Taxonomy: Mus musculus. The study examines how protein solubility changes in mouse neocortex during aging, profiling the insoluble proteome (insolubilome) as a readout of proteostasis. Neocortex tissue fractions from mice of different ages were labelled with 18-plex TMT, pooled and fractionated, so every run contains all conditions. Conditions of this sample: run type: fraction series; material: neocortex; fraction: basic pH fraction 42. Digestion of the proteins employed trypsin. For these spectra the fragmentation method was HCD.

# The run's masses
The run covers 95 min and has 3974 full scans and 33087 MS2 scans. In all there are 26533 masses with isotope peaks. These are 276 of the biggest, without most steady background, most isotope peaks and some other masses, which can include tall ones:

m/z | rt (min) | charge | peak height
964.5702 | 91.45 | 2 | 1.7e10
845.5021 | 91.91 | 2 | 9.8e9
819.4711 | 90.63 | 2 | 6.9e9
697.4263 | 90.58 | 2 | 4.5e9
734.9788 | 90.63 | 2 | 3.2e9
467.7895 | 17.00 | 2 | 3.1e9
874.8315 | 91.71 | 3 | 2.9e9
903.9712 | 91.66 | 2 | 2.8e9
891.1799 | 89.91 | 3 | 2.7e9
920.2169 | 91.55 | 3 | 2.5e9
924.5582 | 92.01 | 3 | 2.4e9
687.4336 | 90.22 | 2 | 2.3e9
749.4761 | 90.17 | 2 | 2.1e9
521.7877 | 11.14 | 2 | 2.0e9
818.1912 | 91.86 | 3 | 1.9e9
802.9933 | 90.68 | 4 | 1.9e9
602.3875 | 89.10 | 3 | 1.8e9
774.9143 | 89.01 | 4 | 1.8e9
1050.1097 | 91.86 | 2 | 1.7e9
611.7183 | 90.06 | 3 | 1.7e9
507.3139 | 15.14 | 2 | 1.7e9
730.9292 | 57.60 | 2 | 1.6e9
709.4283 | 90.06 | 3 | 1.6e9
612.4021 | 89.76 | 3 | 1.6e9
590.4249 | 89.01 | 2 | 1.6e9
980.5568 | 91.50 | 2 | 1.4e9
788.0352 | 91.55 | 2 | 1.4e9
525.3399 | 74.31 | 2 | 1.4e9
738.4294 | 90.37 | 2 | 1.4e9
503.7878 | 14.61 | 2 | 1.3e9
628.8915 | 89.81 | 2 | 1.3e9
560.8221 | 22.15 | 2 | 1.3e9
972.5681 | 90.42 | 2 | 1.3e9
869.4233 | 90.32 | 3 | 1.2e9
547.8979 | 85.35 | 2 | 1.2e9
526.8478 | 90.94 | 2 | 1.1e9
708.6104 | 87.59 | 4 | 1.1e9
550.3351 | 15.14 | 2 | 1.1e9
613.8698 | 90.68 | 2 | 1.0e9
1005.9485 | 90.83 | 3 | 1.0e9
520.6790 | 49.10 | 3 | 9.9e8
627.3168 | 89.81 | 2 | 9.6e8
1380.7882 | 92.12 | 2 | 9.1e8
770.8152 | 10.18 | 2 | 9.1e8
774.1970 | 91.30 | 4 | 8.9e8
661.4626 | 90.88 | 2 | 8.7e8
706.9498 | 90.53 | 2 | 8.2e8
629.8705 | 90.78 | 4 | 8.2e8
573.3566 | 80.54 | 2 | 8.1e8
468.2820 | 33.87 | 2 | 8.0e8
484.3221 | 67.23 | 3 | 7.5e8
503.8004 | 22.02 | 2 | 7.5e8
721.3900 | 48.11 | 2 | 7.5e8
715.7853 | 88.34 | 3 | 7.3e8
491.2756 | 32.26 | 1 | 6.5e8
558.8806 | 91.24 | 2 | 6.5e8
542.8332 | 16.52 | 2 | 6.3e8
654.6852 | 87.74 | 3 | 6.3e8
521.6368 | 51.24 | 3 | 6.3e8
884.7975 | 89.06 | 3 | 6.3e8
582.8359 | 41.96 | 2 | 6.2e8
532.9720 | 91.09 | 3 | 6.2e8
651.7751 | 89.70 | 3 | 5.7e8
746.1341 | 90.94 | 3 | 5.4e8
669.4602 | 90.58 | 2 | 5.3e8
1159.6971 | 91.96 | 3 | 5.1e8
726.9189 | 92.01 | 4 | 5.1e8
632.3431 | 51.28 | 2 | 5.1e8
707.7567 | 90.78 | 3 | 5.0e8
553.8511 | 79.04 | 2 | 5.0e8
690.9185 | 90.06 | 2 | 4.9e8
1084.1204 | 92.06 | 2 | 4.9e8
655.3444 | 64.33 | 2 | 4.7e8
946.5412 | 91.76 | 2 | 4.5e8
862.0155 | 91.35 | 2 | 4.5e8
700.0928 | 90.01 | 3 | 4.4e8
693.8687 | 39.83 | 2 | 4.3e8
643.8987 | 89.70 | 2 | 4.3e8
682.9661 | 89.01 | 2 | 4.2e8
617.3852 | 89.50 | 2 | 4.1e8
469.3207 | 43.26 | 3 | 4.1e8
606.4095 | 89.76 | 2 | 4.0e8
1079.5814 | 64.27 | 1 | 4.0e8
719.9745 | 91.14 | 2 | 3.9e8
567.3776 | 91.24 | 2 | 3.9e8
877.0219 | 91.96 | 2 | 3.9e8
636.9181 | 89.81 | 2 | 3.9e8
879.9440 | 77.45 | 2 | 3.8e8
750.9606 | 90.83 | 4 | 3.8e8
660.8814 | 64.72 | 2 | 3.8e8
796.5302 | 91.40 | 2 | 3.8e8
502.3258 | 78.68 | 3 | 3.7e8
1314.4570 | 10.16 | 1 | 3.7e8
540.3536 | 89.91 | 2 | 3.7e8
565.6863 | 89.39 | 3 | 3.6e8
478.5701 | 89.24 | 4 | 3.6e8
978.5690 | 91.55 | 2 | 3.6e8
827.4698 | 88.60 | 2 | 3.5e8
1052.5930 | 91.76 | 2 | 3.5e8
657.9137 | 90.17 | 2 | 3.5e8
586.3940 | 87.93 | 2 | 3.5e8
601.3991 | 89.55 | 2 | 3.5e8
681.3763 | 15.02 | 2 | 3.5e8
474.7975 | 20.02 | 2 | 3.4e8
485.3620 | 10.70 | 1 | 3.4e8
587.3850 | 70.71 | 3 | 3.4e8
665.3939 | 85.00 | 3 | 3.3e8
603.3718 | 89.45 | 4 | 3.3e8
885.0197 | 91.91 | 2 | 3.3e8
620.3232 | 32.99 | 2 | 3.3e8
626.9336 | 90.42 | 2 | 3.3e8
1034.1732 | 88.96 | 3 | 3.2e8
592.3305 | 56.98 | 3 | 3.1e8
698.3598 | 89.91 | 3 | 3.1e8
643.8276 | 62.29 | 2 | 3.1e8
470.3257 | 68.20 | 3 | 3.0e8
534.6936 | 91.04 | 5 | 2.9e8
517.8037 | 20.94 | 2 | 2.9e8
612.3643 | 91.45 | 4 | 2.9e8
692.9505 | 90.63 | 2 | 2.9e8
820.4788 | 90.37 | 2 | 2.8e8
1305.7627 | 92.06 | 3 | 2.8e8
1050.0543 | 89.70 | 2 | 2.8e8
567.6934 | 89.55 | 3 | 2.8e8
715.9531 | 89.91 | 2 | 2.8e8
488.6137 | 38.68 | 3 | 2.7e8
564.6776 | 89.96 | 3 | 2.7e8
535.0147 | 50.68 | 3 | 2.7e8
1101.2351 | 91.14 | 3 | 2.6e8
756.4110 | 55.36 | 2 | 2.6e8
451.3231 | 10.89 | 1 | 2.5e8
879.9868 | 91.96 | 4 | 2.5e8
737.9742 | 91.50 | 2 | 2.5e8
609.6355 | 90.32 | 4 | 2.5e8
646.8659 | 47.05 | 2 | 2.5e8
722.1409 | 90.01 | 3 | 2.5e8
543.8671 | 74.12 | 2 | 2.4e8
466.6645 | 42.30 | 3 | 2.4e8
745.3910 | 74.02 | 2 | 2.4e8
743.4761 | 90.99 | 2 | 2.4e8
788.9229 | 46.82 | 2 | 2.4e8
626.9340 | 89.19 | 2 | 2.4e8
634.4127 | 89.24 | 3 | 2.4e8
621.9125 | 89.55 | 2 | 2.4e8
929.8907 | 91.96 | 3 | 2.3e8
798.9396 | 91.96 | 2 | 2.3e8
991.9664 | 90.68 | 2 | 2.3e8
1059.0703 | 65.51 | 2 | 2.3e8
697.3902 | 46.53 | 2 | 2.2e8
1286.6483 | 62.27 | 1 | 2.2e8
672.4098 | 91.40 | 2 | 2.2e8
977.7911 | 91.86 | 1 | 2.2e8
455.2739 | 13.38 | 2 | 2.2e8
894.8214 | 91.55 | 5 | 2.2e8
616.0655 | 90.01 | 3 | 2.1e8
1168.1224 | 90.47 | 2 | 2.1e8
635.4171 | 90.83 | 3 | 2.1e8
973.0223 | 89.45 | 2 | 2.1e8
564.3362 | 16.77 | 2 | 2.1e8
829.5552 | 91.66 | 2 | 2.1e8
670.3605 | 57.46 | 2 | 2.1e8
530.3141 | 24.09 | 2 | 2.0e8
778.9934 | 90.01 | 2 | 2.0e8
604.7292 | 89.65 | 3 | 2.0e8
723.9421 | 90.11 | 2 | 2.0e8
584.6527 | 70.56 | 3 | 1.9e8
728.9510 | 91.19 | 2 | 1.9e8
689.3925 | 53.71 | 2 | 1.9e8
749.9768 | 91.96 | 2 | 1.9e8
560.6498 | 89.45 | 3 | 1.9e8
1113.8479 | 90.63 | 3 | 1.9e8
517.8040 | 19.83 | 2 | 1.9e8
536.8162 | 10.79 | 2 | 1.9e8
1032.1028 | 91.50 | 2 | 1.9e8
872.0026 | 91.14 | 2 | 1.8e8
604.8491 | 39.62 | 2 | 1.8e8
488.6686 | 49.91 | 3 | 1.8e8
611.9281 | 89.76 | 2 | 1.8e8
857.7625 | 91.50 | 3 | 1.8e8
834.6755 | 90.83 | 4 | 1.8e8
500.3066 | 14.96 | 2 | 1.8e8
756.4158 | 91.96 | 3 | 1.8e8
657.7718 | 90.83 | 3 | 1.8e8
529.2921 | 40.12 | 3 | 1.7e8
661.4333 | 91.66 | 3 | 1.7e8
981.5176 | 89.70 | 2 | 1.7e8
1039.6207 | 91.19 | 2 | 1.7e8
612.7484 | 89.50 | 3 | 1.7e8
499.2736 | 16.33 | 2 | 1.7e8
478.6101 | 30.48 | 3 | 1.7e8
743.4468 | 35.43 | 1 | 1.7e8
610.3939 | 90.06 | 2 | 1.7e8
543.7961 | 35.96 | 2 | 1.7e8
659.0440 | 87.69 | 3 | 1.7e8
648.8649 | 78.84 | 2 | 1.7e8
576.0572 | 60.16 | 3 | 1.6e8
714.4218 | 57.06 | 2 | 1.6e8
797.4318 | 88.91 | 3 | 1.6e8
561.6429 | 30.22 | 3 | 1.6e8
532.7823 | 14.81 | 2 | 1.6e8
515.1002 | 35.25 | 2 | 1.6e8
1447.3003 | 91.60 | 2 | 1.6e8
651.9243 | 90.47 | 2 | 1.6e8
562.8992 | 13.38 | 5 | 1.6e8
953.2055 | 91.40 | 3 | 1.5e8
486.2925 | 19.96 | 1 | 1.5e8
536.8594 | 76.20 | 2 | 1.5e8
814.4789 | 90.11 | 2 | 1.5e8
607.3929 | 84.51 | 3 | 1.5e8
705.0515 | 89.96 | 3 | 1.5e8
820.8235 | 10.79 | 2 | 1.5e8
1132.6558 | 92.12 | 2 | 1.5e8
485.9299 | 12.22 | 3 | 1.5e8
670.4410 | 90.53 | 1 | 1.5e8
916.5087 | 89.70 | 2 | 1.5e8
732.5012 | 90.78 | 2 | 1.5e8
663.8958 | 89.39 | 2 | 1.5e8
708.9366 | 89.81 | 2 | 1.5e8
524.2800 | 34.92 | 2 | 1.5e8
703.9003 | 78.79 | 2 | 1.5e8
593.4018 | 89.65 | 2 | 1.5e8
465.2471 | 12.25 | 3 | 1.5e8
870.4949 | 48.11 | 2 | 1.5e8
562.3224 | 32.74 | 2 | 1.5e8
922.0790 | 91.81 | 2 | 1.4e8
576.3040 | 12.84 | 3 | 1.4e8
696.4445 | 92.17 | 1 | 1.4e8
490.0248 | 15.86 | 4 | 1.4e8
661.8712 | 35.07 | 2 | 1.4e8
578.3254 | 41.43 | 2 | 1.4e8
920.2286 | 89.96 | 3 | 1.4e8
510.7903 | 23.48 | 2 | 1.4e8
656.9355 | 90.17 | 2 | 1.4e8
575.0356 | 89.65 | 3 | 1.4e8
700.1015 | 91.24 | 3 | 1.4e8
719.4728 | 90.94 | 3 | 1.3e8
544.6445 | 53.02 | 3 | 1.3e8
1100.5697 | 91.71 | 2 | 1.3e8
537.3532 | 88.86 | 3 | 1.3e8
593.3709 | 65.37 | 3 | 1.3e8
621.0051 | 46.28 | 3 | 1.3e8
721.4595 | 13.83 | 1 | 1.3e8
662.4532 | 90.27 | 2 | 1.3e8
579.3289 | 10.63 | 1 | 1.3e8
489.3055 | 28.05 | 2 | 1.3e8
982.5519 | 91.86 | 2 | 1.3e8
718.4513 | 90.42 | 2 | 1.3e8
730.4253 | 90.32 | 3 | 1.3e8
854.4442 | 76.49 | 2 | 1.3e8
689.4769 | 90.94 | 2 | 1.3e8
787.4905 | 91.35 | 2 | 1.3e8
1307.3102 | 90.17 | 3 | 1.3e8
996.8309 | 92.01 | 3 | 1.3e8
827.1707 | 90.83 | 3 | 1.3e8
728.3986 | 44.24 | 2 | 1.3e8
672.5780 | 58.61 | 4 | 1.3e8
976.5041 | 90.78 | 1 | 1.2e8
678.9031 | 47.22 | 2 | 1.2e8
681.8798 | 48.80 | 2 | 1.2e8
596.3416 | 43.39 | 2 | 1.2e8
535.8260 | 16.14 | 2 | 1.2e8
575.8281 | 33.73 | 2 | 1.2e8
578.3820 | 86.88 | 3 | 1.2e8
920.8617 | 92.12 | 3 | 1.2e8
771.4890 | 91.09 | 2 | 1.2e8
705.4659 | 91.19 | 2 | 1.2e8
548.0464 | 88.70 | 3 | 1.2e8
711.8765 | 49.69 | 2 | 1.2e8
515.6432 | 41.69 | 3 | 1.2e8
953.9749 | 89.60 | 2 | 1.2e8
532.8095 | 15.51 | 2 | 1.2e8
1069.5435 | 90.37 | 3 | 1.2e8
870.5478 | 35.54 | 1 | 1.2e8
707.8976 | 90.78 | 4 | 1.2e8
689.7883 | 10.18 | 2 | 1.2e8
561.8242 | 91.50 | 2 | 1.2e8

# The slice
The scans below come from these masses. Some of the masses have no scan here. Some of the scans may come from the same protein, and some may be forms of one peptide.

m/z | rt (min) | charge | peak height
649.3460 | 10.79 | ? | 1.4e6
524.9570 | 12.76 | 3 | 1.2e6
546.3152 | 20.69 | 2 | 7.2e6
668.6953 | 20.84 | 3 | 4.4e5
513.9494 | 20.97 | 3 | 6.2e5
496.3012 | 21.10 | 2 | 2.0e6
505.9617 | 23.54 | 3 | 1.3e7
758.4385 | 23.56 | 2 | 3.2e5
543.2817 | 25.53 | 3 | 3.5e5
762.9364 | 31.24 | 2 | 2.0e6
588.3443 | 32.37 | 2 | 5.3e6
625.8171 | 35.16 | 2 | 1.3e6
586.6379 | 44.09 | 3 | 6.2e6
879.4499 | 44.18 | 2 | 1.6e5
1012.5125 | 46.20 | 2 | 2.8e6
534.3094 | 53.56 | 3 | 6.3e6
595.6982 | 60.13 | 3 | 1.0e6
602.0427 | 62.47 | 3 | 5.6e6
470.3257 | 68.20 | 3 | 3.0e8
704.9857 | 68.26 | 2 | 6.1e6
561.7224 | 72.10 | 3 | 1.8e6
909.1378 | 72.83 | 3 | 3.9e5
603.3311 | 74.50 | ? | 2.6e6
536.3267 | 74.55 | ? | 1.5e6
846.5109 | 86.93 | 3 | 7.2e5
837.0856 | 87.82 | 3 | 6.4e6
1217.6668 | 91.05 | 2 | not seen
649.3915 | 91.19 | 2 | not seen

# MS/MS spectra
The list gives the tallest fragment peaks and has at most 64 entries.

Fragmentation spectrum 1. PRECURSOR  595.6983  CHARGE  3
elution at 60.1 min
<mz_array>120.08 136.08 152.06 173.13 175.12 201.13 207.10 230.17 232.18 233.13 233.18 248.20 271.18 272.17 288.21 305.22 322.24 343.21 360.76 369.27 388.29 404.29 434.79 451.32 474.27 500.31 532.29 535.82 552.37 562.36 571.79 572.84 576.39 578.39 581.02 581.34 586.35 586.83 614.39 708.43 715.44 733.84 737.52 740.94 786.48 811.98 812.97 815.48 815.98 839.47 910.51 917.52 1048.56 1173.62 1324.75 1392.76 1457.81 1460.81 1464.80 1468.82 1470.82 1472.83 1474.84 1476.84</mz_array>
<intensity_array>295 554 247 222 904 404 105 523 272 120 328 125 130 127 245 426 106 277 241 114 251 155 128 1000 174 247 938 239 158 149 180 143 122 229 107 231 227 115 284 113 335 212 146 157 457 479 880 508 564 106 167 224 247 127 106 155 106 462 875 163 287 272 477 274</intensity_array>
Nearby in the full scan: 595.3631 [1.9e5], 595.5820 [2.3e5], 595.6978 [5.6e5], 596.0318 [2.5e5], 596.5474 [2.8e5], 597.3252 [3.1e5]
Fragment assignments:
451.32  y1 +K(tmtpro)
614.39  y2 +Y
715.44  y3 +T
786.48  y4 +A
917.52  y5 +M
1048.56  y6 +M
737.52  b1 +(tmtpro)-K(tmtpro)
369.27  b1 2+
434.79  b2 2+ +M
500.31  b3 2+ +M
535.82  b4 2+ +A
586.35  b5 2+ +T
136.08  immonium Y
305.22  tag ion
Hits:
#1 (tmtpro)-K(tmtpro)MMATYK(tmtpro) - high

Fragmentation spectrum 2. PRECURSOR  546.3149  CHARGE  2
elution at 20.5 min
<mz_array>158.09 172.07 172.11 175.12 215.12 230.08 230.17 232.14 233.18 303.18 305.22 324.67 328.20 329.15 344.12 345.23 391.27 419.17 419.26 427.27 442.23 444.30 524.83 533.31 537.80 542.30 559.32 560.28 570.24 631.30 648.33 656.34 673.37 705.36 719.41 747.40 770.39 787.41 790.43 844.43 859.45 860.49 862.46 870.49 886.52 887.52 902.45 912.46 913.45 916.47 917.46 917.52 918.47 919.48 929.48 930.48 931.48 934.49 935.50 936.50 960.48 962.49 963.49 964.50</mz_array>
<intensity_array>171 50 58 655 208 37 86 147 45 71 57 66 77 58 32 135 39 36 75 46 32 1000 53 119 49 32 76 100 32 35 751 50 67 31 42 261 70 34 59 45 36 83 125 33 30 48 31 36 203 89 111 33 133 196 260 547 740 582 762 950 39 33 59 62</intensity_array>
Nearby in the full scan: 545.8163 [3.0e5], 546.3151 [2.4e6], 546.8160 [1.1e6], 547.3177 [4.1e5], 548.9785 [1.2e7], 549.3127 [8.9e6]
Fragment assignments:
175.12  y1 +R
232.14  y2 +G
345.23  y3 +I
444.30  y4 +V
559.32  y5 +D
673.37  y6 +N
419.26  b1 +(tmtpro)-N
533.31  b2 +N
648.33  b3 +D
747.40  b4 +V
860.49  b5 +I
917.52  b6 +G
158.09  y1-NH3
215.12  y2-NH3
328.20  y3-NH3
427.27  y4-NH3
542.30  y5-NH3
656.34  y6-NH3
631.30  b3-NH3
391.27  a1
719.41  a4
537.80  precursor-NH3 2+
329.15  int(NDV)
442.23  int(NDVI)
305.22  tag ion
Hits:
#1 (tmtpro)-NNDVIGR - high

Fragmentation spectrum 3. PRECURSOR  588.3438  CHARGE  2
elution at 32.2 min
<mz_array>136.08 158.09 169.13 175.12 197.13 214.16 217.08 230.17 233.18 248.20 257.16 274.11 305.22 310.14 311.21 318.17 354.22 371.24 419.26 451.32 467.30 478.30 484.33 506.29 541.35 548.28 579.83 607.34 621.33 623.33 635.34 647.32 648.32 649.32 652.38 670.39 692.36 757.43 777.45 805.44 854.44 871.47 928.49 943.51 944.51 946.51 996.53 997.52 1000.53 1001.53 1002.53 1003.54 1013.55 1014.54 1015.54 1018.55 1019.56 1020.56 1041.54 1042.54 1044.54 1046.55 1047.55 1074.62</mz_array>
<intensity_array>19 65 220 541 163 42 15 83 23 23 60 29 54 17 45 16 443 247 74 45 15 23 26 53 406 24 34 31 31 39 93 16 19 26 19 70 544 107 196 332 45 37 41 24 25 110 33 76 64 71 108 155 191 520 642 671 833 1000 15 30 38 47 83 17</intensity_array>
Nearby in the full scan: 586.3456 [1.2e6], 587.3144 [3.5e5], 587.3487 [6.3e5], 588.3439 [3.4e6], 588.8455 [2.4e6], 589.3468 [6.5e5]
Fragment assignments:
175.12  y1 +R
371.24  y3 +PV
484.33  y4 +I
541.35  y5 +G
670.39  y6 +E
757.43  y7 +S
419.26  b1 +(tmtpro)-N
506.29  b2 +S
635.34  b3 +E
692.36  b4 +G
805.44  b5 +I
158.09  y1-NH3
257.16  y2-NH3
354.22  y3-NH3
467.30  y4-NH3
652.38  y6-H2O
478.30  a2
607.34  a3
777.45  a5
579.83  precursor-NH3 2+
274.11  int(SEG)
305.22  tag ion
Hits:
#1 (tmtpro)-NSEGIPVR - high

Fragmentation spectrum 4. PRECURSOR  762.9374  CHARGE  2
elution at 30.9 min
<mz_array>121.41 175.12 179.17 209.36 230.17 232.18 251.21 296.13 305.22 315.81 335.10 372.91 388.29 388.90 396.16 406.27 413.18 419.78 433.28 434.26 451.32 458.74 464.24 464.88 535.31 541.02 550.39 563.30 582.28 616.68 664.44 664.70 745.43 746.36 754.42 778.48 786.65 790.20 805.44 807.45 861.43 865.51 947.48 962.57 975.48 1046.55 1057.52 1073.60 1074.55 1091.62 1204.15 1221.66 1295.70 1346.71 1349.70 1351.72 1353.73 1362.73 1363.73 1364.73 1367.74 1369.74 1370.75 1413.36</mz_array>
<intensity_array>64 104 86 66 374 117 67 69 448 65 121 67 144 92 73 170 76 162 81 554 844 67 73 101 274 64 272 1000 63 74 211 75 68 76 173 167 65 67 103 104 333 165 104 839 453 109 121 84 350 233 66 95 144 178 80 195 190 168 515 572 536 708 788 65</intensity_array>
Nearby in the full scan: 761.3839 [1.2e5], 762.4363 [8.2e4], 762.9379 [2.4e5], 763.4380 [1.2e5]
Fragment assignments:
451.32  y1 +K(tmtpro)
550.39  y2 +V
664.44  y3 +N
778.48  y4 +N
865.51  y5 +S
962.57  y6 +P
1091.62  y7 +E
434.26  b1 +(tmtpro)-E
563.30  b2 +E
861.43  b5 +PSN
975.48  b6 +N
1074.55  b7 +V
1073.60  y7-H2O
1057.52  b7-NH3
406.27  a1
535.31  a2
947.48  a6
1046.55  a7
754.42  precursor-NH3 2+
413.18  int(PSNN)
305.22  tag ion
Hits:
#1 (tmtpro)-EEPSNNVK(tmtpro) - high

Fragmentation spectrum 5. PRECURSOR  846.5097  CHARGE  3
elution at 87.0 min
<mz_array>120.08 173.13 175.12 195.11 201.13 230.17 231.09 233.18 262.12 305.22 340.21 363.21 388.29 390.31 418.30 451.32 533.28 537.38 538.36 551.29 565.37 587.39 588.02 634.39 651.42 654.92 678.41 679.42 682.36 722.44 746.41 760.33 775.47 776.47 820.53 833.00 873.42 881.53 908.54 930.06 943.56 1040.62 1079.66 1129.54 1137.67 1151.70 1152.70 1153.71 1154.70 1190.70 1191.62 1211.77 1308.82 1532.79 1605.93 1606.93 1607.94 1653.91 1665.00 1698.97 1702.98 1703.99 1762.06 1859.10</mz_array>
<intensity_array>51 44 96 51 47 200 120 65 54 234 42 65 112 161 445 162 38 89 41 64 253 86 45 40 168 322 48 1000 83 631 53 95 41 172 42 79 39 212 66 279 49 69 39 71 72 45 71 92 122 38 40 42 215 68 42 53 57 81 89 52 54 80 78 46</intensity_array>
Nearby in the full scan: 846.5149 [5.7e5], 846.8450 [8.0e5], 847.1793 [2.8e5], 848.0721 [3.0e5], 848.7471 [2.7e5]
Fragment assignments:
451.32  y1 +K(tmtpro)
538.36  y2 +S
722.44  y4 +PS
1211.77  y6 +GK(tmtpro)
1308.82  y7 +P
654.92  y7 2+
1665.00  y11
833.00  y11 2+
1762.06  y12 +P
881.53  y12 2+
1859.10  y13 +P
930.06  y13 2+
418.30  b1 +(tmtpro)-L
565.37  b2 +F
679.42  b3 +N
776.47  b4 +P
908.54  b12 2+
775.47  y10-H2O 2+
390.31  a1
537.38  a2
651.42  a3
195.11  int(PP)
262.12  int(FN)
363.21  int(PPPA)
551.29  int(PPPAST)
587.39  int(PGK(tmtpro))
120.08  immonium F
305.22  tag ion
Hits:
#1 (tmtpro)-LFNPPPASTPGK(tmtpro)PSSK(tmtpro) - high

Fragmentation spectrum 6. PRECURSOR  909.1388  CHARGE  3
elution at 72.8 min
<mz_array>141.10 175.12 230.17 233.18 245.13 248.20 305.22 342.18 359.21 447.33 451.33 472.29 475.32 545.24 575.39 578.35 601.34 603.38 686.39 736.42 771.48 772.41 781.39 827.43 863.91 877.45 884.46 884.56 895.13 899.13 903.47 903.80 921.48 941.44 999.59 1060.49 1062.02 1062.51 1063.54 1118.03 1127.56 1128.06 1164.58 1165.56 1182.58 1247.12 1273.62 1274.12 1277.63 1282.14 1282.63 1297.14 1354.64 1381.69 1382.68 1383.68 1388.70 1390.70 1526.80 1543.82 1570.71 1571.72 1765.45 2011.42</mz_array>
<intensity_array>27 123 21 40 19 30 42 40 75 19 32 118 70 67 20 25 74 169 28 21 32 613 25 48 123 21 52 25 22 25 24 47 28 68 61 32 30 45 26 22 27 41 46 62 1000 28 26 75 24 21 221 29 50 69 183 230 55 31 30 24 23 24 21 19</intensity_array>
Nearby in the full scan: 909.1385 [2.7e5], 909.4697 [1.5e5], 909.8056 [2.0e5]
Fragment assignments:
175.12  y1 +R
359.21  y3 +PS
472.29  y4 +L
601.34  y5 +E
827.43  y7 +PE
884.46  y8 +G
1182.58  y11 +PSN
1354.64  y13 +GD
1570.71  y15 +SE
863.91  y16 2+ +R
1062.02  y20 2+
475.32  b2 +(tmtpro)-GL
603.38  b3 +Q
771.48  b5 +PA
884.56  b6 +L
999.59  b7 +D
578.35  b8 2+ +R
686.39  b10 2+ +SE
1543.82  b12 +GD
772.41  b12 2+
921.48  b15 2+ +PSN
1127.56  b19 2+
245.13  y2-NH3
342.18  y3-NH3
1164.58  y11-H2O
1165.56  y11-NH3
1526.80  b12-NH3
447.33  a2
575.39  a3
903.47  precursor-NH3 3+
305.22  tag ion
903.80  precursor-NH3 3+ isotope
1062.51  y20 2+ isotope
1128.06  b19 2+ isotope
1571.72  y15 isotope
Hits:
#1 (tmtpro)-GLQPALDRSEGDPSNGPEELPSR - high

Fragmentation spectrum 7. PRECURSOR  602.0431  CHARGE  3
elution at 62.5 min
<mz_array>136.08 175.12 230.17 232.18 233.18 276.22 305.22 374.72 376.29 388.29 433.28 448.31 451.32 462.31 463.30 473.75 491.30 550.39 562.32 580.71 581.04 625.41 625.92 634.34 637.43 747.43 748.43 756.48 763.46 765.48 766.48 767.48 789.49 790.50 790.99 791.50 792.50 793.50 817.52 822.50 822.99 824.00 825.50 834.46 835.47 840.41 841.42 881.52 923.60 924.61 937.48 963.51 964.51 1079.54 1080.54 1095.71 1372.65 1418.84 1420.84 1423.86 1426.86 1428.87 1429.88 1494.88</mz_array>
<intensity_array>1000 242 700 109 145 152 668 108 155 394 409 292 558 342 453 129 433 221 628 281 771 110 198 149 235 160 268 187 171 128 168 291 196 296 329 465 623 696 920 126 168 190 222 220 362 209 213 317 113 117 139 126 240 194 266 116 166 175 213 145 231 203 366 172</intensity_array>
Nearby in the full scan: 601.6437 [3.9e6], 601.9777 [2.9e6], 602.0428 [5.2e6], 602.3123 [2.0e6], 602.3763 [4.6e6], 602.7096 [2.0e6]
Fragment assignments:
451.32  y1 +K(tmtpro)
550.39  y2 +V
637.43  y3 +S
881.52  y5 +PM(ox)
491.30  b1 +(tmtpro)-W
923.60  b2 +K(tmtpro)
462.31  b2 2+
817.52  y5-CH4SO
463.30  a1
580.71  precursor-CH4SO 3+
305.22  tag ion
924.61  b2 isotope
Hits:
#1 (tmtpro)-WK(tmtpro)PM(ox)SVK(tmtpro) - fairly high

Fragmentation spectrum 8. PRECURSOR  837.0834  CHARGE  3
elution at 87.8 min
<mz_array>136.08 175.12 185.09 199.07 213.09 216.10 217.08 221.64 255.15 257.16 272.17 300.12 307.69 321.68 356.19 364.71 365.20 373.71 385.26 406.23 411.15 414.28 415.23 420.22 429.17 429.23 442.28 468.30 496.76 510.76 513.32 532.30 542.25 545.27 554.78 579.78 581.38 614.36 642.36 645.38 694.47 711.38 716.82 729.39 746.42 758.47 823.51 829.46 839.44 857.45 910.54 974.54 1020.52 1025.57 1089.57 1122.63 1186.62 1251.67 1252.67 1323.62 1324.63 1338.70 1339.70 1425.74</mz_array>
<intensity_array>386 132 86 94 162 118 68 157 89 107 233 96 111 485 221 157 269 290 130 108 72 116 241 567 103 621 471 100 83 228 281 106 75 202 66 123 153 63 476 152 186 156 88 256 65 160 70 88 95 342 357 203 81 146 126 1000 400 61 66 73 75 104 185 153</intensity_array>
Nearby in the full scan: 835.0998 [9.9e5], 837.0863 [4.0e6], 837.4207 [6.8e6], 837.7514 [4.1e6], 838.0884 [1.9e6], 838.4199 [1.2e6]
Fragment assignments:
175.12  y1 +R
272.17  y2 +P
385.26  y3 +L
532.30  y4 +M(ox)
645.38  y5 +L
758.47  y6 +L
974.54  y8 +SE
1089.57  y9 +D
1186.62  y10 +P
442.28  b1 +(tmtpro)-H
221.64  b1 2+
513.32  b2 +A
257.16  b2 2+
642.36  b3 +E
321.68  b3 2+
729.39  b4 +S
365.20  b4 2+
857.45  b5 +Q
429.23  b5 2+
1020.52  b6 +Y
510.76  b6 2+
1323.62  b9 +SSE
255.15  y2-NH3
468.30  y4-CH4SO
581.38  y5-CH4SO
694.47  y6-CH4SO
823.51  y7-CH4SO
910.54  y8-CH4SO
1025.57  y9-CH4SO
1122.63  y10-CH4SO
1251.67  y11-CH4SO
1338.70  y12-CH4SO
1425.74  y13-CH4SO
711.38  b4-H2O
356.19  b4-H2O 2+
839.44  b5-H2O
420.22  b5-H2O 2+
545.27  b7-H2O 2+
414.28  a1
614.36  a3
829.46  a5
185.09  int(PD-CO)
199.07  int(ES-H2O)
213.09  int(PD)
216.10  int(SQ)
217.08  int(ES)
300.12  int(PDS)
429.17  int(SEPD)
542.25  int(PDSEL)
136.08  immonium Y
1252.67  y11-CH4SO isotope
1324.63  b9 isotope
Hits:
#1 (tmtpro)-HAESQYSSEPDSELLM(ox)LPR - high

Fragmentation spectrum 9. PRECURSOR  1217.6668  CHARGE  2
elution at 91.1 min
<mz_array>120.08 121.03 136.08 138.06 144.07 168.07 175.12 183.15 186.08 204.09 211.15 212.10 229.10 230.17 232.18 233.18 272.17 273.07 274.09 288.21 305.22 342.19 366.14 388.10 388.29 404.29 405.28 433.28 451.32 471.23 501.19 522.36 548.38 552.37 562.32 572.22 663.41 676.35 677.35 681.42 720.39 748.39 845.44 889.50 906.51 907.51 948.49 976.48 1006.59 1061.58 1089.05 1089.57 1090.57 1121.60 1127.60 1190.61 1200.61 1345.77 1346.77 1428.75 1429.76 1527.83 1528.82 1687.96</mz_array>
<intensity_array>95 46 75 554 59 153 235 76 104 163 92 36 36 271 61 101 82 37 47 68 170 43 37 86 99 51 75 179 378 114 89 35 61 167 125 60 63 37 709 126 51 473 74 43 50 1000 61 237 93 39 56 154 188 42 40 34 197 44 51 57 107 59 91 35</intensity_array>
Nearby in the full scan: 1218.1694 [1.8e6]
Fragment assignments:
451.32  y1 +K(tmtpro)
552.37  y2 +T
681.42  y3 +E
907.51  y5 +PE
1006.59  y6 +V
1345.77  y9 +EPL
433.28  b1 +(tmtpro)-Q
562.32  b2 +E
677.35  b3 +D
748.39  b4 +A
845.44  b5 +P
976.48  b6 +M
1089.57  b7 +I
1428.75  b10 +EPL
1527.83  b11 +V
663.41  y3-H2O
889.50  y5-H2O
405.28  a1
720.39  a4
948.49  a6
1061.58  a7
183.15  int(PL-CO)
211.15  int(PL)
229.10  int(PM)
342.19  int(PMI)
471.23  int(PMIE)
305.22  tag ion
1090.57  b7 isotope
1346.77  y9 isotope
1528.82  b11 isotope
Hits:
#1 (tmtpro)-QEDAPMIEPLVPEETK(tmtpro) - high

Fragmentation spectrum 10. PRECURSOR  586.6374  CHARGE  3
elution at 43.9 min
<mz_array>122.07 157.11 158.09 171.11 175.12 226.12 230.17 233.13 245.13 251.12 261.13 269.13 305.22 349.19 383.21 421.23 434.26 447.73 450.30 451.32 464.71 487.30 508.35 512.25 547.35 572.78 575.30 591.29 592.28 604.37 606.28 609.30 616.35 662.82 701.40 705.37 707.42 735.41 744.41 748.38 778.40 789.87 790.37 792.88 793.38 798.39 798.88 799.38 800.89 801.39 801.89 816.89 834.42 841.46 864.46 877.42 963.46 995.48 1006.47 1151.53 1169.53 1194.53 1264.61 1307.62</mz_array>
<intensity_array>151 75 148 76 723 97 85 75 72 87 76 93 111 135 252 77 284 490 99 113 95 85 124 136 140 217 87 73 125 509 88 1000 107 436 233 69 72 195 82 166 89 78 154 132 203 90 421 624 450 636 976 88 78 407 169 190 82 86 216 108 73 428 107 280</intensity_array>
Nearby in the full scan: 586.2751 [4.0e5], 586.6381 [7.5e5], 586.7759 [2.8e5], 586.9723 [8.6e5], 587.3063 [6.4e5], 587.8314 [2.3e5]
Fragment assignments:
175.12  y1 +R
349.19  y3 +SS
512.25  y4 +Y
609.30  y5 +P
383.21  y6 2+ +R
447.73  y7 2+ +E
606.28  y10 2+ +GME
662.82  y11 2+ +L
434.26  b1 +(tmtpro)-E
547.35  b2 +L
604.37  b3 +G
735.41  b4 +M
864.46  b5 +E
575.30  b7 2+ +ER
705.37  b9 2+ +PY
157.11  y1-H2O
158.09  y1-NH3
245.13  y2-NH3
591.29  y5-H2O
592.28  y5-NH3
748.38  y6-NH3
877.42  y7-NH3
1006.47  y8-NH3
1194.53  y10-NH3
1307.62  y11-NH3
707.42  a4
171.11  int(LG)
233.13  int(PY-CO)
261.13  int(PY)
305.22  tag ion
Hits:
#1 (tmtpro)-ELGMEERPYSSR - high

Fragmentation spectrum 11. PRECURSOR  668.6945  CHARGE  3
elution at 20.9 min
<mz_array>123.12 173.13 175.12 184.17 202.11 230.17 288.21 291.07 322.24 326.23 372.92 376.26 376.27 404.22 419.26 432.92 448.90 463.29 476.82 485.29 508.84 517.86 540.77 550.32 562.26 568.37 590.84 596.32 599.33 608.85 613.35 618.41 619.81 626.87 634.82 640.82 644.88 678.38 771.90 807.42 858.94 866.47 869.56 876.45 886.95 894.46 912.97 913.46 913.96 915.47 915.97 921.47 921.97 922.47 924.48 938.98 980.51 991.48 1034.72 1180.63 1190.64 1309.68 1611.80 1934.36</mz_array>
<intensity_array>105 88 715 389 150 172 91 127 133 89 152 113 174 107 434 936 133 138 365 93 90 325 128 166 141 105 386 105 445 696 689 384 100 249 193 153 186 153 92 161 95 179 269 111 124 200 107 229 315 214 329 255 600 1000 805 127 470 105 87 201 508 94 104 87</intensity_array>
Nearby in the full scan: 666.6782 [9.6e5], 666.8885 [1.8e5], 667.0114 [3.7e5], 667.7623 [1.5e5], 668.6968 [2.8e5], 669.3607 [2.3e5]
Fragment assignments:
175.12  y1 +R
288.21  y2 +L
613.35  y5 +PNN
599.33  y10 2+
376.26  b1 +(tmtpro)-A
463.29  b2 +S
550.32  b3 +S
678.38  b4 +Q
807.42  b5 +E
894.46  b6 +S
858.94  b13 2+
596.32  y5-NH3
866.47  y7-NH3
980.51  y8-NH3
1180.63  y10-NH3
1309.68  y11-NH3
1611.80  y14-NH3
876.45  b6-H2O
Hits:
#1 (tmtpro)-ASSQESINNRPNNLR - high

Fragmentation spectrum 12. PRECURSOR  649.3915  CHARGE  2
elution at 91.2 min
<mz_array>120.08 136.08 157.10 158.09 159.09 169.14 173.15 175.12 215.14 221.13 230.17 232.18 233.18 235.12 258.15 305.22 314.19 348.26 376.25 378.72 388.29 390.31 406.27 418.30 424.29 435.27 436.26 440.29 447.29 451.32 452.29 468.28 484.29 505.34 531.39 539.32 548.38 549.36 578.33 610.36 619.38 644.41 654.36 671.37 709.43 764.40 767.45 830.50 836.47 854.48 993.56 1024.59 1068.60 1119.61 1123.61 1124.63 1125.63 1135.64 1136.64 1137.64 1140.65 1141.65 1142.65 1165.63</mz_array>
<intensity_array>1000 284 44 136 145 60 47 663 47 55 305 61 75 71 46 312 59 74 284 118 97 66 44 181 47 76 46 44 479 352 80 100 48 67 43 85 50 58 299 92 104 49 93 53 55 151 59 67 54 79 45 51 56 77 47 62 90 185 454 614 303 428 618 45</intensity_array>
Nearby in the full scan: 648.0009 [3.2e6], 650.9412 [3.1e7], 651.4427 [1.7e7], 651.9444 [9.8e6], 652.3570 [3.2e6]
Fragment assignments:
175.12  y1 +R
644.41  y6
830.50  y7 +W
468.28  b1 +(tmtpro)-Y
654.36  b2 +W
767.45  b3 +L
854.48  b4 +S
1024.59  b6 +LG
158.09  y1-NH3
314.19  y3-NH3
836.47  b4-H2O
440.29  a1
136.08  immonium Y
159.09  immonium W
305.22  tag ion
Hits:
#1 (tmtpro)-YWLSLGVR - high

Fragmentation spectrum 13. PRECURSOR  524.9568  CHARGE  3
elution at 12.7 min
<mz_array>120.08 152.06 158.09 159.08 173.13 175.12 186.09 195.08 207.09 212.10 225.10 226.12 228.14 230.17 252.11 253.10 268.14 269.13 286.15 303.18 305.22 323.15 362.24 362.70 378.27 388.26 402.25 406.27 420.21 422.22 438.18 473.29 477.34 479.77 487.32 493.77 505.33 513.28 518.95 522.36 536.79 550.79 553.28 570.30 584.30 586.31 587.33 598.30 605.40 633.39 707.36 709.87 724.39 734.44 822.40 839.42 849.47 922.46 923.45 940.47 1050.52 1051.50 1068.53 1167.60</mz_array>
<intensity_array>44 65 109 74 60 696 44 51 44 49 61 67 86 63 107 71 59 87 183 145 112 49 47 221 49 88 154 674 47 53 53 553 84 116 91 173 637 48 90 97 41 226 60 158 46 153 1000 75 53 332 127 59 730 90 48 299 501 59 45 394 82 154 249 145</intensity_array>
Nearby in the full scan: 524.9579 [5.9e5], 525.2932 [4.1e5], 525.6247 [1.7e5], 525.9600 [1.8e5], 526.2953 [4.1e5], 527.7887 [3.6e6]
Fragment assignments:
175.12  y1 +R
303.18  y2 +Q
402.25  y3 +V
473.29  y4 +A
587.33  y5 +N
724.39  y6 +H
362.70  y6 2+
839.42  y7 +D
420.21  y7 2+
940.47  y8 +T
1068.53  y9 +Q
1167.60  y10 +V
584.30  y10 2+
406.27  b1 +(tmtpro)-T
505.33  b2 +V
633.39  b3 +Q
734.44  b4 +T
849.47  b5 +D
493.77  b6 2+ +H
550.79  b7 2+ +N
586.31  b8 2+ +A
158.09  y1-NH3
286.15  y2-NH3
570.30  y5-NH3
707.36  y6-NH3
822.40  y7-NH3
922.46  y8-H2O
923.45  y8-NH3
1050.52  y9-H2O
1051.50  y9-NH3
487.32  b2-H2O
378.27  a1
477.34  a2
605.40  a3
518.95  precursor-H2O 3+
186.09  int(NA)
225.10  int(DH-CO)
228.14  int(VQ)
252.11  int(HN)
253.10  int(DH)
323.15  int(HNA)
422.22  int(HNAV)
438.18  int(DHNA)
305.22  tag ion
Hits:
#1 (tmtpro)-TVQTDHNAVQR - high

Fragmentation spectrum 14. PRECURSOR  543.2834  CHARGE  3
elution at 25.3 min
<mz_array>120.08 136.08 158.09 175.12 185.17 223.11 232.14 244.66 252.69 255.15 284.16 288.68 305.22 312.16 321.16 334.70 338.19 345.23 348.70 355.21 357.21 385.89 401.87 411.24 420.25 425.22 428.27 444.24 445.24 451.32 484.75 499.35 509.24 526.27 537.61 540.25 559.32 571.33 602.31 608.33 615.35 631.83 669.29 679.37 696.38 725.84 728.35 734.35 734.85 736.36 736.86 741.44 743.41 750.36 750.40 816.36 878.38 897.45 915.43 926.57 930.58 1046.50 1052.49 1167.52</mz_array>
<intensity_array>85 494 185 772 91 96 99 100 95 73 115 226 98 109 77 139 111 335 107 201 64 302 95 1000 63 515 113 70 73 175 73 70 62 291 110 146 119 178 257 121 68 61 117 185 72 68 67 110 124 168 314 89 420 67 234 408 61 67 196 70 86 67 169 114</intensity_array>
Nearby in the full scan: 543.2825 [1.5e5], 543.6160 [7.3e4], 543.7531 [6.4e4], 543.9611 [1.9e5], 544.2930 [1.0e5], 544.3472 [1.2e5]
Fragment assignments:
175.12  y1 +R
338.19  y2 +Y
425.22  y3 +S
540.25  y4 +D
669.29  y5 +E
816.36  y6 +F
915.43  y7 +V
1052.49  y8 +H
1167.52  y9 +D
288.68  b2 2+ +(tmtpro)-RD
357.21  b3 2+ +H
602.31  b7 2+
158.09  y1-NH3
321.16  y2-NH3
559.32  b2-NH3
696.38  b3-NH3
348.70  b3-NH3 2+
537.61  precursor-NH3 3+
120.08  immonium F
136.08  immonium Y
305.22  tag ion
Hits:
#1 (tmtpro)-RDHVFEDSYR - high

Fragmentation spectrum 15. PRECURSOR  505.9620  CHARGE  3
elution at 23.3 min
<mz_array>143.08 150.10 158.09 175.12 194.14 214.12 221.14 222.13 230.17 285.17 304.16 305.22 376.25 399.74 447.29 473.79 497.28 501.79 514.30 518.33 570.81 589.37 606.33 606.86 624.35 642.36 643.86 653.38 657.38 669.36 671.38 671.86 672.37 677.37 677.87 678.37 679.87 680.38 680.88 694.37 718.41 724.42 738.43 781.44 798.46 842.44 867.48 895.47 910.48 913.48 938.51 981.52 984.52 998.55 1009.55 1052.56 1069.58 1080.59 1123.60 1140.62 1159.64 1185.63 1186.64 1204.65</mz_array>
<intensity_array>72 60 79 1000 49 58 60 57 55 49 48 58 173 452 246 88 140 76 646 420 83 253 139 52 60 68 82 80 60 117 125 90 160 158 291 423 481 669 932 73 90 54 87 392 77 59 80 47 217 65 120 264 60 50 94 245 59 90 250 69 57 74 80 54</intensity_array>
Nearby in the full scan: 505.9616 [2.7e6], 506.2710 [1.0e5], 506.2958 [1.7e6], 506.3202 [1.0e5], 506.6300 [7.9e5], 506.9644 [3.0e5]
Fragment assignments:
175.12  y1 +R
304.16  y2 +E
514.30  y4 +PL
798.46  y7 +GAR
399.74  y7 2+
998.55  y9 +AE
1069.58  y10 +A
1140.62  y11 +A
570.81  y11 2+
376.25  b1 +(tmtpro)-A
447.29  b2 +A
518.33  b3 +A
589.37  b4 +A
718.41  b5 +E
501.79  b8 2+ +GAR
606.86  b10 2+ +PL
671.38  b11 2+ +E
158.09  y1-NH3
497.28  y4-NH3
653.38  y5-NH3
724.42  y6-NH3
781.44  y7-NH3
910.48  y8-NH3
981.52  y9-NH3
1052.56  y10-NH3
1123.60  y11-NH3
143.08  int(AA)
214.12  int(AAA)
285.17  int(GAR)
305.22  tag ion
Hits:
#1 (tmtpro)-AAAAEGARPLER - high

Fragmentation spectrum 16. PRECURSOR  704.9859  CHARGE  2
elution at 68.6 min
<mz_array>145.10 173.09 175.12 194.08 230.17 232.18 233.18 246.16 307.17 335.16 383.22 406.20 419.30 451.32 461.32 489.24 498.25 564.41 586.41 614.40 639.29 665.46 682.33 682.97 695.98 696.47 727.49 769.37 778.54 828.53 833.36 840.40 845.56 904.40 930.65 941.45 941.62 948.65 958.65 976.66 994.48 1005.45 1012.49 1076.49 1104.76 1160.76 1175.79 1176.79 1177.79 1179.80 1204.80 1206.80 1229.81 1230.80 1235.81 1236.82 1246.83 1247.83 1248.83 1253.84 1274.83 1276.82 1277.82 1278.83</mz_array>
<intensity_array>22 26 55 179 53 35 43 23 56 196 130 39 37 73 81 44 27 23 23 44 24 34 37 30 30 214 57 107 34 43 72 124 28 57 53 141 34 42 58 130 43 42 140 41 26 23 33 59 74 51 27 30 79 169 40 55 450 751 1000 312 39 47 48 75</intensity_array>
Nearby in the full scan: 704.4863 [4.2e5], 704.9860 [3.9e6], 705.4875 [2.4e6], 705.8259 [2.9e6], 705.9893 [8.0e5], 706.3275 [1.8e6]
Fragment assignments:
451.32  y1 +K(tmtpro)
564.41  y2 +L
665.46  y3 +T
778.54  y4 +L
948.65  y6 +GI
461.32  b1 +(tmtpro)-R
845.56  b5
958.65  b6 +L
614.40  b3-NH3
727.49  b4-NH3
828.53  b5-NH3
941.62  b6-NH3
930.65  a6
695.98  precursor-H2O 2+
696.47  precursor-NH3 2+
Hits:
#1 (tmtpro)-RGILTLK(tmtpro) - fairly high

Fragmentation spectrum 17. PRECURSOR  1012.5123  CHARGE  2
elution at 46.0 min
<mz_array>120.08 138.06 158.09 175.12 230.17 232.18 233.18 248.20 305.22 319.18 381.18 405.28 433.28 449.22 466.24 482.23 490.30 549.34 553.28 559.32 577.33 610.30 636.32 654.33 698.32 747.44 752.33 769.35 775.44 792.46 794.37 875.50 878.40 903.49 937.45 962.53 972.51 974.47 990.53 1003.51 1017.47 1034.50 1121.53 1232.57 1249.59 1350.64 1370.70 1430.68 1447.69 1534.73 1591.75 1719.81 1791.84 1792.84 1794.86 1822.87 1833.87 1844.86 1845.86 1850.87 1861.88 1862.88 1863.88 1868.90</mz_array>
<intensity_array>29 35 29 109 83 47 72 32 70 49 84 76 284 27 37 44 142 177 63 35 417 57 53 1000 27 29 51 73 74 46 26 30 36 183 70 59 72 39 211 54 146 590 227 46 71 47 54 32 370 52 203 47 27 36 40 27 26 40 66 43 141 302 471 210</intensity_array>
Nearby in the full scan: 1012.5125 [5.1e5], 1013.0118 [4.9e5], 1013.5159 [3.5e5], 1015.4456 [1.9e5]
Fragment assignments:
175.12  y1 +R
319.18  y3 +GS
466.24  y4 +F
553.28  y5 +S
654.33  y6 +T
769.35  y7 +D
937.45  y9 +PA
1034.50  y10 +P
1121.53  y11 +S
1249.59  y12 +Q
1350.64  y13 +T
1447.69  y14 +P
1534.73  y15 +S
1591.75  y16 +G
433.28  b1 +(tmtpro)-Q
490.30  b2 +G
577.33  b3 +S
775.44  b5 +PT
903.49  b6 +Q
990.53  b7 +S
1370.70  b11
158.09  y1-NH3
449.22  y4-NH3
636.32  y6-H2O
752.33  y7-NH3
1017.47  y10-NH3
1232.57  y12-NH3
1430.68  y14-NH3
559.32  b3-H2O
972.51  b7-H2O
405.28  a1
549.34  a3
747.44  a5
875.50  a6
962.53  a7
1003.51  precursor-H2O 2+
381.18  int(PPAD)
482.23  int(PPADT)
120.08  immonium F
305.22  tag ion
Hits:
#1 (tmtpro)-QGSPTQSPPADTSFGSR - high

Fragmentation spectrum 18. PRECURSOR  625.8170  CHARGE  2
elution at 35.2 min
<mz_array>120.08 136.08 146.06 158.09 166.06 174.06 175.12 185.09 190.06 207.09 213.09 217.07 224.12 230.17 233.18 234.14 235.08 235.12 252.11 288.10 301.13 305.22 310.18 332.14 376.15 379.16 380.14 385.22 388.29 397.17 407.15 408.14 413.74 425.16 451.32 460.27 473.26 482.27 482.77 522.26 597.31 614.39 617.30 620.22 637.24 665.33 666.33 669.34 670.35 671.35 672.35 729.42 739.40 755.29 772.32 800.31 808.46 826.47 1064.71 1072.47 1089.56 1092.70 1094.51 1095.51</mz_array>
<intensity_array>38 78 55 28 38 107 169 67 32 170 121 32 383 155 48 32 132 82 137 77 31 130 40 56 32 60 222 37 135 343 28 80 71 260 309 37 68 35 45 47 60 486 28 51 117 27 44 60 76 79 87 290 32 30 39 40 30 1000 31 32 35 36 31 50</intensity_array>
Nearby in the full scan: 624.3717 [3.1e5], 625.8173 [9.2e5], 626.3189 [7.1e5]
Fragment assignments:
451.32  y1 +K(tmtpro)
614.39  y2 +Y
729.42  y3 +D
826.47  y4 +P
413.74  y4 2+
482.27  y5 2+ +H
174.06  b1 +(ac)-M
288.10  b2 +N
425.16  b3 +H
637.24  b5 +PD
800.31  b6 +Y
808.46  y4-H2O
473.26  y5-H2O 2+
407.15  b3-H2O
408.14  b3-NH3
620.22  b5-NH3
146.06  a1
397.17  a3
772.32  a6
617.30  precursor-NH3 2+
185.09  int(PD-CO)
213.09  int(PD)
224.12  int(NH-CO)
235.12  int(HP)
252.11  int(NH)
376.15  int(PDY)
136.08  immonium Y
305.22  tag ion
Hits:
#1 (ac)-MNHPDYK(tmtpro) - high

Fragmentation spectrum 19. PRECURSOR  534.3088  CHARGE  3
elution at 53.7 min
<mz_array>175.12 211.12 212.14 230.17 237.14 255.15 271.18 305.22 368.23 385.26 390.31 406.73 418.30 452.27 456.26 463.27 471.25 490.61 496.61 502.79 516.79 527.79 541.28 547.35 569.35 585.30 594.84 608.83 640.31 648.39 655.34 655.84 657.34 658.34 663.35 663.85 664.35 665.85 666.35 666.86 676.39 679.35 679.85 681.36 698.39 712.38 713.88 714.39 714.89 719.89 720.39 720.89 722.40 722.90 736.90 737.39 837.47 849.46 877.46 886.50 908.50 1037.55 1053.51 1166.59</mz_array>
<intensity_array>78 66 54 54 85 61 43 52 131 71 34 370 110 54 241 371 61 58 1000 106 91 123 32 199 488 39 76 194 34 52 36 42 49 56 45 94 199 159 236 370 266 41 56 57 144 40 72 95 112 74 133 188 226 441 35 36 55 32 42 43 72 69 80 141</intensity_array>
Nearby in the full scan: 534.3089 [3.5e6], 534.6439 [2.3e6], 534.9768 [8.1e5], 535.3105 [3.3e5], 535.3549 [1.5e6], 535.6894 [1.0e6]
Fragment assignments:
385.26  y3 +PRL
569.35  y5 +PS
698.39  y6 +E
463.27  y8 2+ +AR
527.79  y9 2+ +E
418.30  b1 +(tmtpro)-L
547.35  b2 +E
676.39  b3 +E
452.27  b5 2+ +AR
516.79  b6 2+ +E
608.83  b8 2+ +PS
271.18  y2-NH3
368.23  y3-NH3
681.36  y6-NH3
837.47  y7-NH3
908.50  y8-NH3
1037.55  y9-NH3
1166.59  y10-NH3
886.50  b5-NH3
390.31  a1
648.39  a3
305.22  tag ion
Hits:
#1 (tmtpro)-LEEAREPSPRL - high

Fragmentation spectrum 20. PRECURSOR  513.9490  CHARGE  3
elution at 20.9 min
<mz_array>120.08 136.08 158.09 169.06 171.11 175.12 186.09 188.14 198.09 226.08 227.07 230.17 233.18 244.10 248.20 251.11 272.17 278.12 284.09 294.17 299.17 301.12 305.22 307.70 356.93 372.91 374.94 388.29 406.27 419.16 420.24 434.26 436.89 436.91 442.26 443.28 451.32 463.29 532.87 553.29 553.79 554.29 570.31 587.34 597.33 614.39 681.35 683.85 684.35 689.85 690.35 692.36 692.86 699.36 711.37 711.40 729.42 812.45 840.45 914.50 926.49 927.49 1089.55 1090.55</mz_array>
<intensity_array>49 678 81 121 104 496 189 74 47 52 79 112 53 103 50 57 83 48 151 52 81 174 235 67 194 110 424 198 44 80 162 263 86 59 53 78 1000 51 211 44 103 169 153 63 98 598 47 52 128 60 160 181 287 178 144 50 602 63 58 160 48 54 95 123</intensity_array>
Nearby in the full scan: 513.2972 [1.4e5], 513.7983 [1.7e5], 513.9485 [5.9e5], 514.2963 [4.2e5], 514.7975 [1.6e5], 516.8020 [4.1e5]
Fragment assignments:
175.12  y1 +R
587.34  y4 +QQR
294.17  y4 2+
553.79  y8 2+
434.26  b1 +(tmtpro)-E
597.33  b2 +Y
711.37  b3 +N
158.09  y1-NH3
442.26  y3-NH3
570.31  y4-NH3
699.36  y5-NH3
812.45  y6-NH3
926.49  y7-NH3
1089.55  y8-NH3
406.27  a1
136.08  immonium Y
305.22  tag ion
927.49  y7-NH3 isotope
1090.55  y8-NH3 isotope
Hits:
#1 (tmtpro)-EYNLEQQRR - fairly high

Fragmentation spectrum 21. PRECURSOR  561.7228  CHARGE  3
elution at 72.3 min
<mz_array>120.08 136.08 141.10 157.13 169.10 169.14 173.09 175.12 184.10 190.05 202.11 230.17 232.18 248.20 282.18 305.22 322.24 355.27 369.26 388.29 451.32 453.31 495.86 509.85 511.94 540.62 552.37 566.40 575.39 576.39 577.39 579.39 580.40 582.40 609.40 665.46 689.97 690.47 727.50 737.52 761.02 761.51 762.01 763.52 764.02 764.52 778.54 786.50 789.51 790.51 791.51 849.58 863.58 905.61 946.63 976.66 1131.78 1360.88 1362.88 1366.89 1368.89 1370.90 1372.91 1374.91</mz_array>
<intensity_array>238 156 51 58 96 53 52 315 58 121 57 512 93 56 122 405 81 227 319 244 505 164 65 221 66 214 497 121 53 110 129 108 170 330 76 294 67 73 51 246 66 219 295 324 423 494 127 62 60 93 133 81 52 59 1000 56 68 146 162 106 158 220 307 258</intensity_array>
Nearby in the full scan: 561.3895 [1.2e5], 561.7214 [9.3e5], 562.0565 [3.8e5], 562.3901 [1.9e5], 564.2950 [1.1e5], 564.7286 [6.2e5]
Fragment assignments:
451.32  y1 +K(tmtpro)
552.37  y2 +T
665.46  y3 +L
778.54  y4 +L
849.58  y5 +A
946.63  y6 +P
737.52  b1 +(tmtpro)-K(tmtpro)
369.26  b1 2+
905.61  b3 +PA
453.31  b3 2+
509.85  b4 2+ +L
1131.78  b5 +L
566.40  b5 2+
761.51  y4-NH3
282.18  int(PAL)
305.22  tag ion
Hits:
#1 (tmtpro)-K(tmtpro)PALLTK(tmtpro) - high

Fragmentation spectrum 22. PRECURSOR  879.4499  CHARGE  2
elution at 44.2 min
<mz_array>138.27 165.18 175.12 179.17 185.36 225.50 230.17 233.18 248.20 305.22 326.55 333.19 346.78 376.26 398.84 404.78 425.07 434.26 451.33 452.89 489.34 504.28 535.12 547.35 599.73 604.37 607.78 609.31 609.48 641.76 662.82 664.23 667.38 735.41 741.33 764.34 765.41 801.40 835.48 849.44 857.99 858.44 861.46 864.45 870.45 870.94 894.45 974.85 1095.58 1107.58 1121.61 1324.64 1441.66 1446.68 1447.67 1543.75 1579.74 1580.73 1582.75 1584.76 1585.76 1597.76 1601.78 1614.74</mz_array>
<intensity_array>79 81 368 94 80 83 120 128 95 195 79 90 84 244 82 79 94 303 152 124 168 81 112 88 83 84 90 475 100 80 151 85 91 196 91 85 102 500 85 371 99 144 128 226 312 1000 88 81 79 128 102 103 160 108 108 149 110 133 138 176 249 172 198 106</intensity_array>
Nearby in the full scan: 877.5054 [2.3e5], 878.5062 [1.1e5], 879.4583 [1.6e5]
Same neutral mass as scan 10, in a different charge state and at about the same time. Shared peaks include scan 10's b1, b2, b3, b4, b5, y1, y5 and y11 2+.
Fragment assignments:
175.12  y1 +R
609.31  y5
765.41  y6 +R
894.45  y7 +E
1324.64  y11
662.82  y11 2+
434.26  b1 +(tmtpro)-E
547.35  b2 +L
604.37  b3 +G
735.41  b4 +M
864.45  b5 +E
870.45  precursor-H2O 2+
870.94  precursor-NH3 2+
305.22  tag ion
Hits:
#1 (tmtpro)-ELGMEERPYSSR - high

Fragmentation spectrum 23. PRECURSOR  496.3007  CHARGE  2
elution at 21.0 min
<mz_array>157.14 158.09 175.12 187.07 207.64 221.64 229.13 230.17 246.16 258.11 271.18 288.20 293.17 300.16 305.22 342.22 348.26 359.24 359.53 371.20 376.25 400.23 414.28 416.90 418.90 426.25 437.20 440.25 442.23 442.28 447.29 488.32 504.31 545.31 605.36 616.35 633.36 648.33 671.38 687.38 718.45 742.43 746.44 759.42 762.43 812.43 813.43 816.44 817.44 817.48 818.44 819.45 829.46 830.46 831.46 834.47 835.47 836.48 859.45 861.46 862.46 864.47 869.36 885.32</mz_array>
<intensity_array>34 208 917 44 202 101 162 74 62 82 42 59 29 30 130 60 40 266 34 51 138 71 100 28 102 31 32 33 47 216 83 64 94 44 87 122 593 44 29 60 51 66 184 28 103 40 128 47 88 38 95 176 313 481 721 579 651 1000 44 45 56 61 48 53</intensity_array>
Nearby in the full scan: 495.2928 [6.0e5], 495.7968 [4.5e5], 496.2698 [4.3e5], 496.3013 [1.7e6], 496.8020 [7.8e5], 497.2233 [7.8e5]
Fragment assignments:
175.12  y1 +R
246.16  y2 +A
359.24  y3 +L
545.31  y5 +GE
616.35  y6 +A
376.25  b1 +(tmtpro)-A
447.29  b2 +A
504.31  b3 +G
633.36  b4 +E
746.44  b5 +L
817.48  b6 +A
158.09  y1-NH3
229.13  y2-NH3
342.22  y3-NH3
348.26  a1
605.36  a4
718.45  a5
258.11  int(AGE)
300.16  int(GEL)
371.20  int(AGEL)
305.22  tag ion
Hits:
#1 (tmtpro)-AAGELAR - fairly high
#2 (tmtpro)-AAADIAR - very low
The evidence is split between these peptides.

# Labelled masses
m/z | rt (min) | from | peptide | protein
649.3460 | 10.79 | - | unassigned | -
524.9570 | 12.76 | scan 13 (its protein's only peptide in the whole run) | (tmtpro)-TVQTDHNAVQR | Ap1g1 (rests on one peptide)
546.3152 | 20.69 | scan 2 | (tmtpro)-NNDVIGR | Ptk2 (or a close relative)
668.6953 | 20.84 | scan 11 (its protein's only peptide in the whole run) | (tmtpro)-ASSQESINNRPNNLR | Kcnk10 (rests on one peptide)
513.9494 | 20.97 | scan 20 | (tmtpro)-EYNLEQQRR | Huwe1
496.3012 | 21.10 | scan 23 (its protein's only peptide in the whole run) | (tmtpro)-AAGELAR | Nlgn4l (rests on one peptide)
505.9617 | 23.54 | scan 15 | (tmtpro)-AAAAEGARPLER | Mogs
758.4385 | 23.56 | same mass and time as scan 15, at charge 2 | (tmtpro)-AAAAEGARPLER | Mogs
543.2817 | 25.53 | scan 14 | (tmtpro)-RDHVFEDSYR | Huwe1
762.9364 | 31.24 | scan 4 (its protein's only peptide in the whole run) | (tmtpro)-EEPSNNVK(tmtpro) | Kpnb1 (rests on one peptide)
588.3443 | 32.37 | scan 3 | (tmtpro)-NSEGIPVR | Elp1
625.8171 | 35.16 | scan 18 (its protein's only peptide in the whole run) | (ac)-MNHPDYK(tmtpro) | Dis3l2 (rests on one peptide)
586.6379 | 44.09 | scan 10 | (tmtpro)-ELGMEERPYSSR | Adprs
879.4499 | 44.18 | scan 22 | (tmtpro)-ELGMEERPYSSR | Adprs
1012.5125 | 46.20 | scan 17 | (tmtpro)-QGSPTQSPPADTSFGSR | Rims1
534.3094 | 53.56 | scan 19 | (tmtpro)-LEEAREPSPRL | Vps13a
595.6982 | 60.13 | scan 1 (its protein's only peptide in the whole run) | (tmtpro)-K(tmtpro)MMATYK(tmtpro) | Sdhb (rests on one peptide)
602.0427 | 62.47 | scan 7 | (tmtpro)-WK(tmtpro)PM(ox)SVK(tmtpro) | Vps13a
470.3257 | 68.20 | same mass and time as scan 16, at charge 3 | (tmtpro)-RGILTLK(tmtpro) | Actg1 (or a close relative)
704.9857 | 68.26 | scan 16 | (tmtpro)-RGILTLK(tmtpro) | Actg1 (or a close relative)
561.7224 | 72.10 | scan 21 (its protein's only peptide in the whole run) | (tmtpro)-K(tmtpro)PALLTK(tmtpro) | Shprh (rests on one peptide)
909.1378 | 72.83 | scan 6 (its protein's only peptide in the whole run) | (tmtpro)-GLQPALDRSEGDPSNGPEELPSR | Rftn1 (rests on one peptide)
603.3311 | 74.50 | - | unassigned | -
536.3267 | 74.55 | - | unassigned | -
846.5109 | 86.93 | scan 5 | (tmtpro)-LFNPPPASTPGK(tmtpro)PSSK(tmtpro) | Tapt1
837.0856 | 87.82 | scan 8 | (tmtpro)-HAESQYSSEPDSELLM(ox)LPR | Rims1
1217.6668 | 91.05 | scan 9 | (tmtpro)-QEDAPMIEPLVPEETK(tmtpro) | Epb41l3
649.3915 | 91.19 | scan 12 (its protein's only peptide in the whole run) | (tmtpro)-YWLSLGVR | St8sia5 (rests on one peptide)

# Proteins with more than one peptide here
- Scans 7 and 19: 2 peptides of Intermembrane lipid transfer protein VPS13A (Vps13a, Q5H8C4). These scans cover residues 2559-2565 and 3156-3166 of its 3166 residues.
- Scans 8 and 17: 2 peptides of Regulating synaptic membrane exocytosis protein 1 (Rims1, Q99NE5). These scans cover residues 842-860 and 1021-1037 of its 1463 residues.
- Scans 14 and 20: 2 peptides of E3 ubiquitin-protein ligase HUWE1 (Huwe1, Q7TMY8). These scans cover residues 3648-3656 and 4026-4035 of its 4377 residues.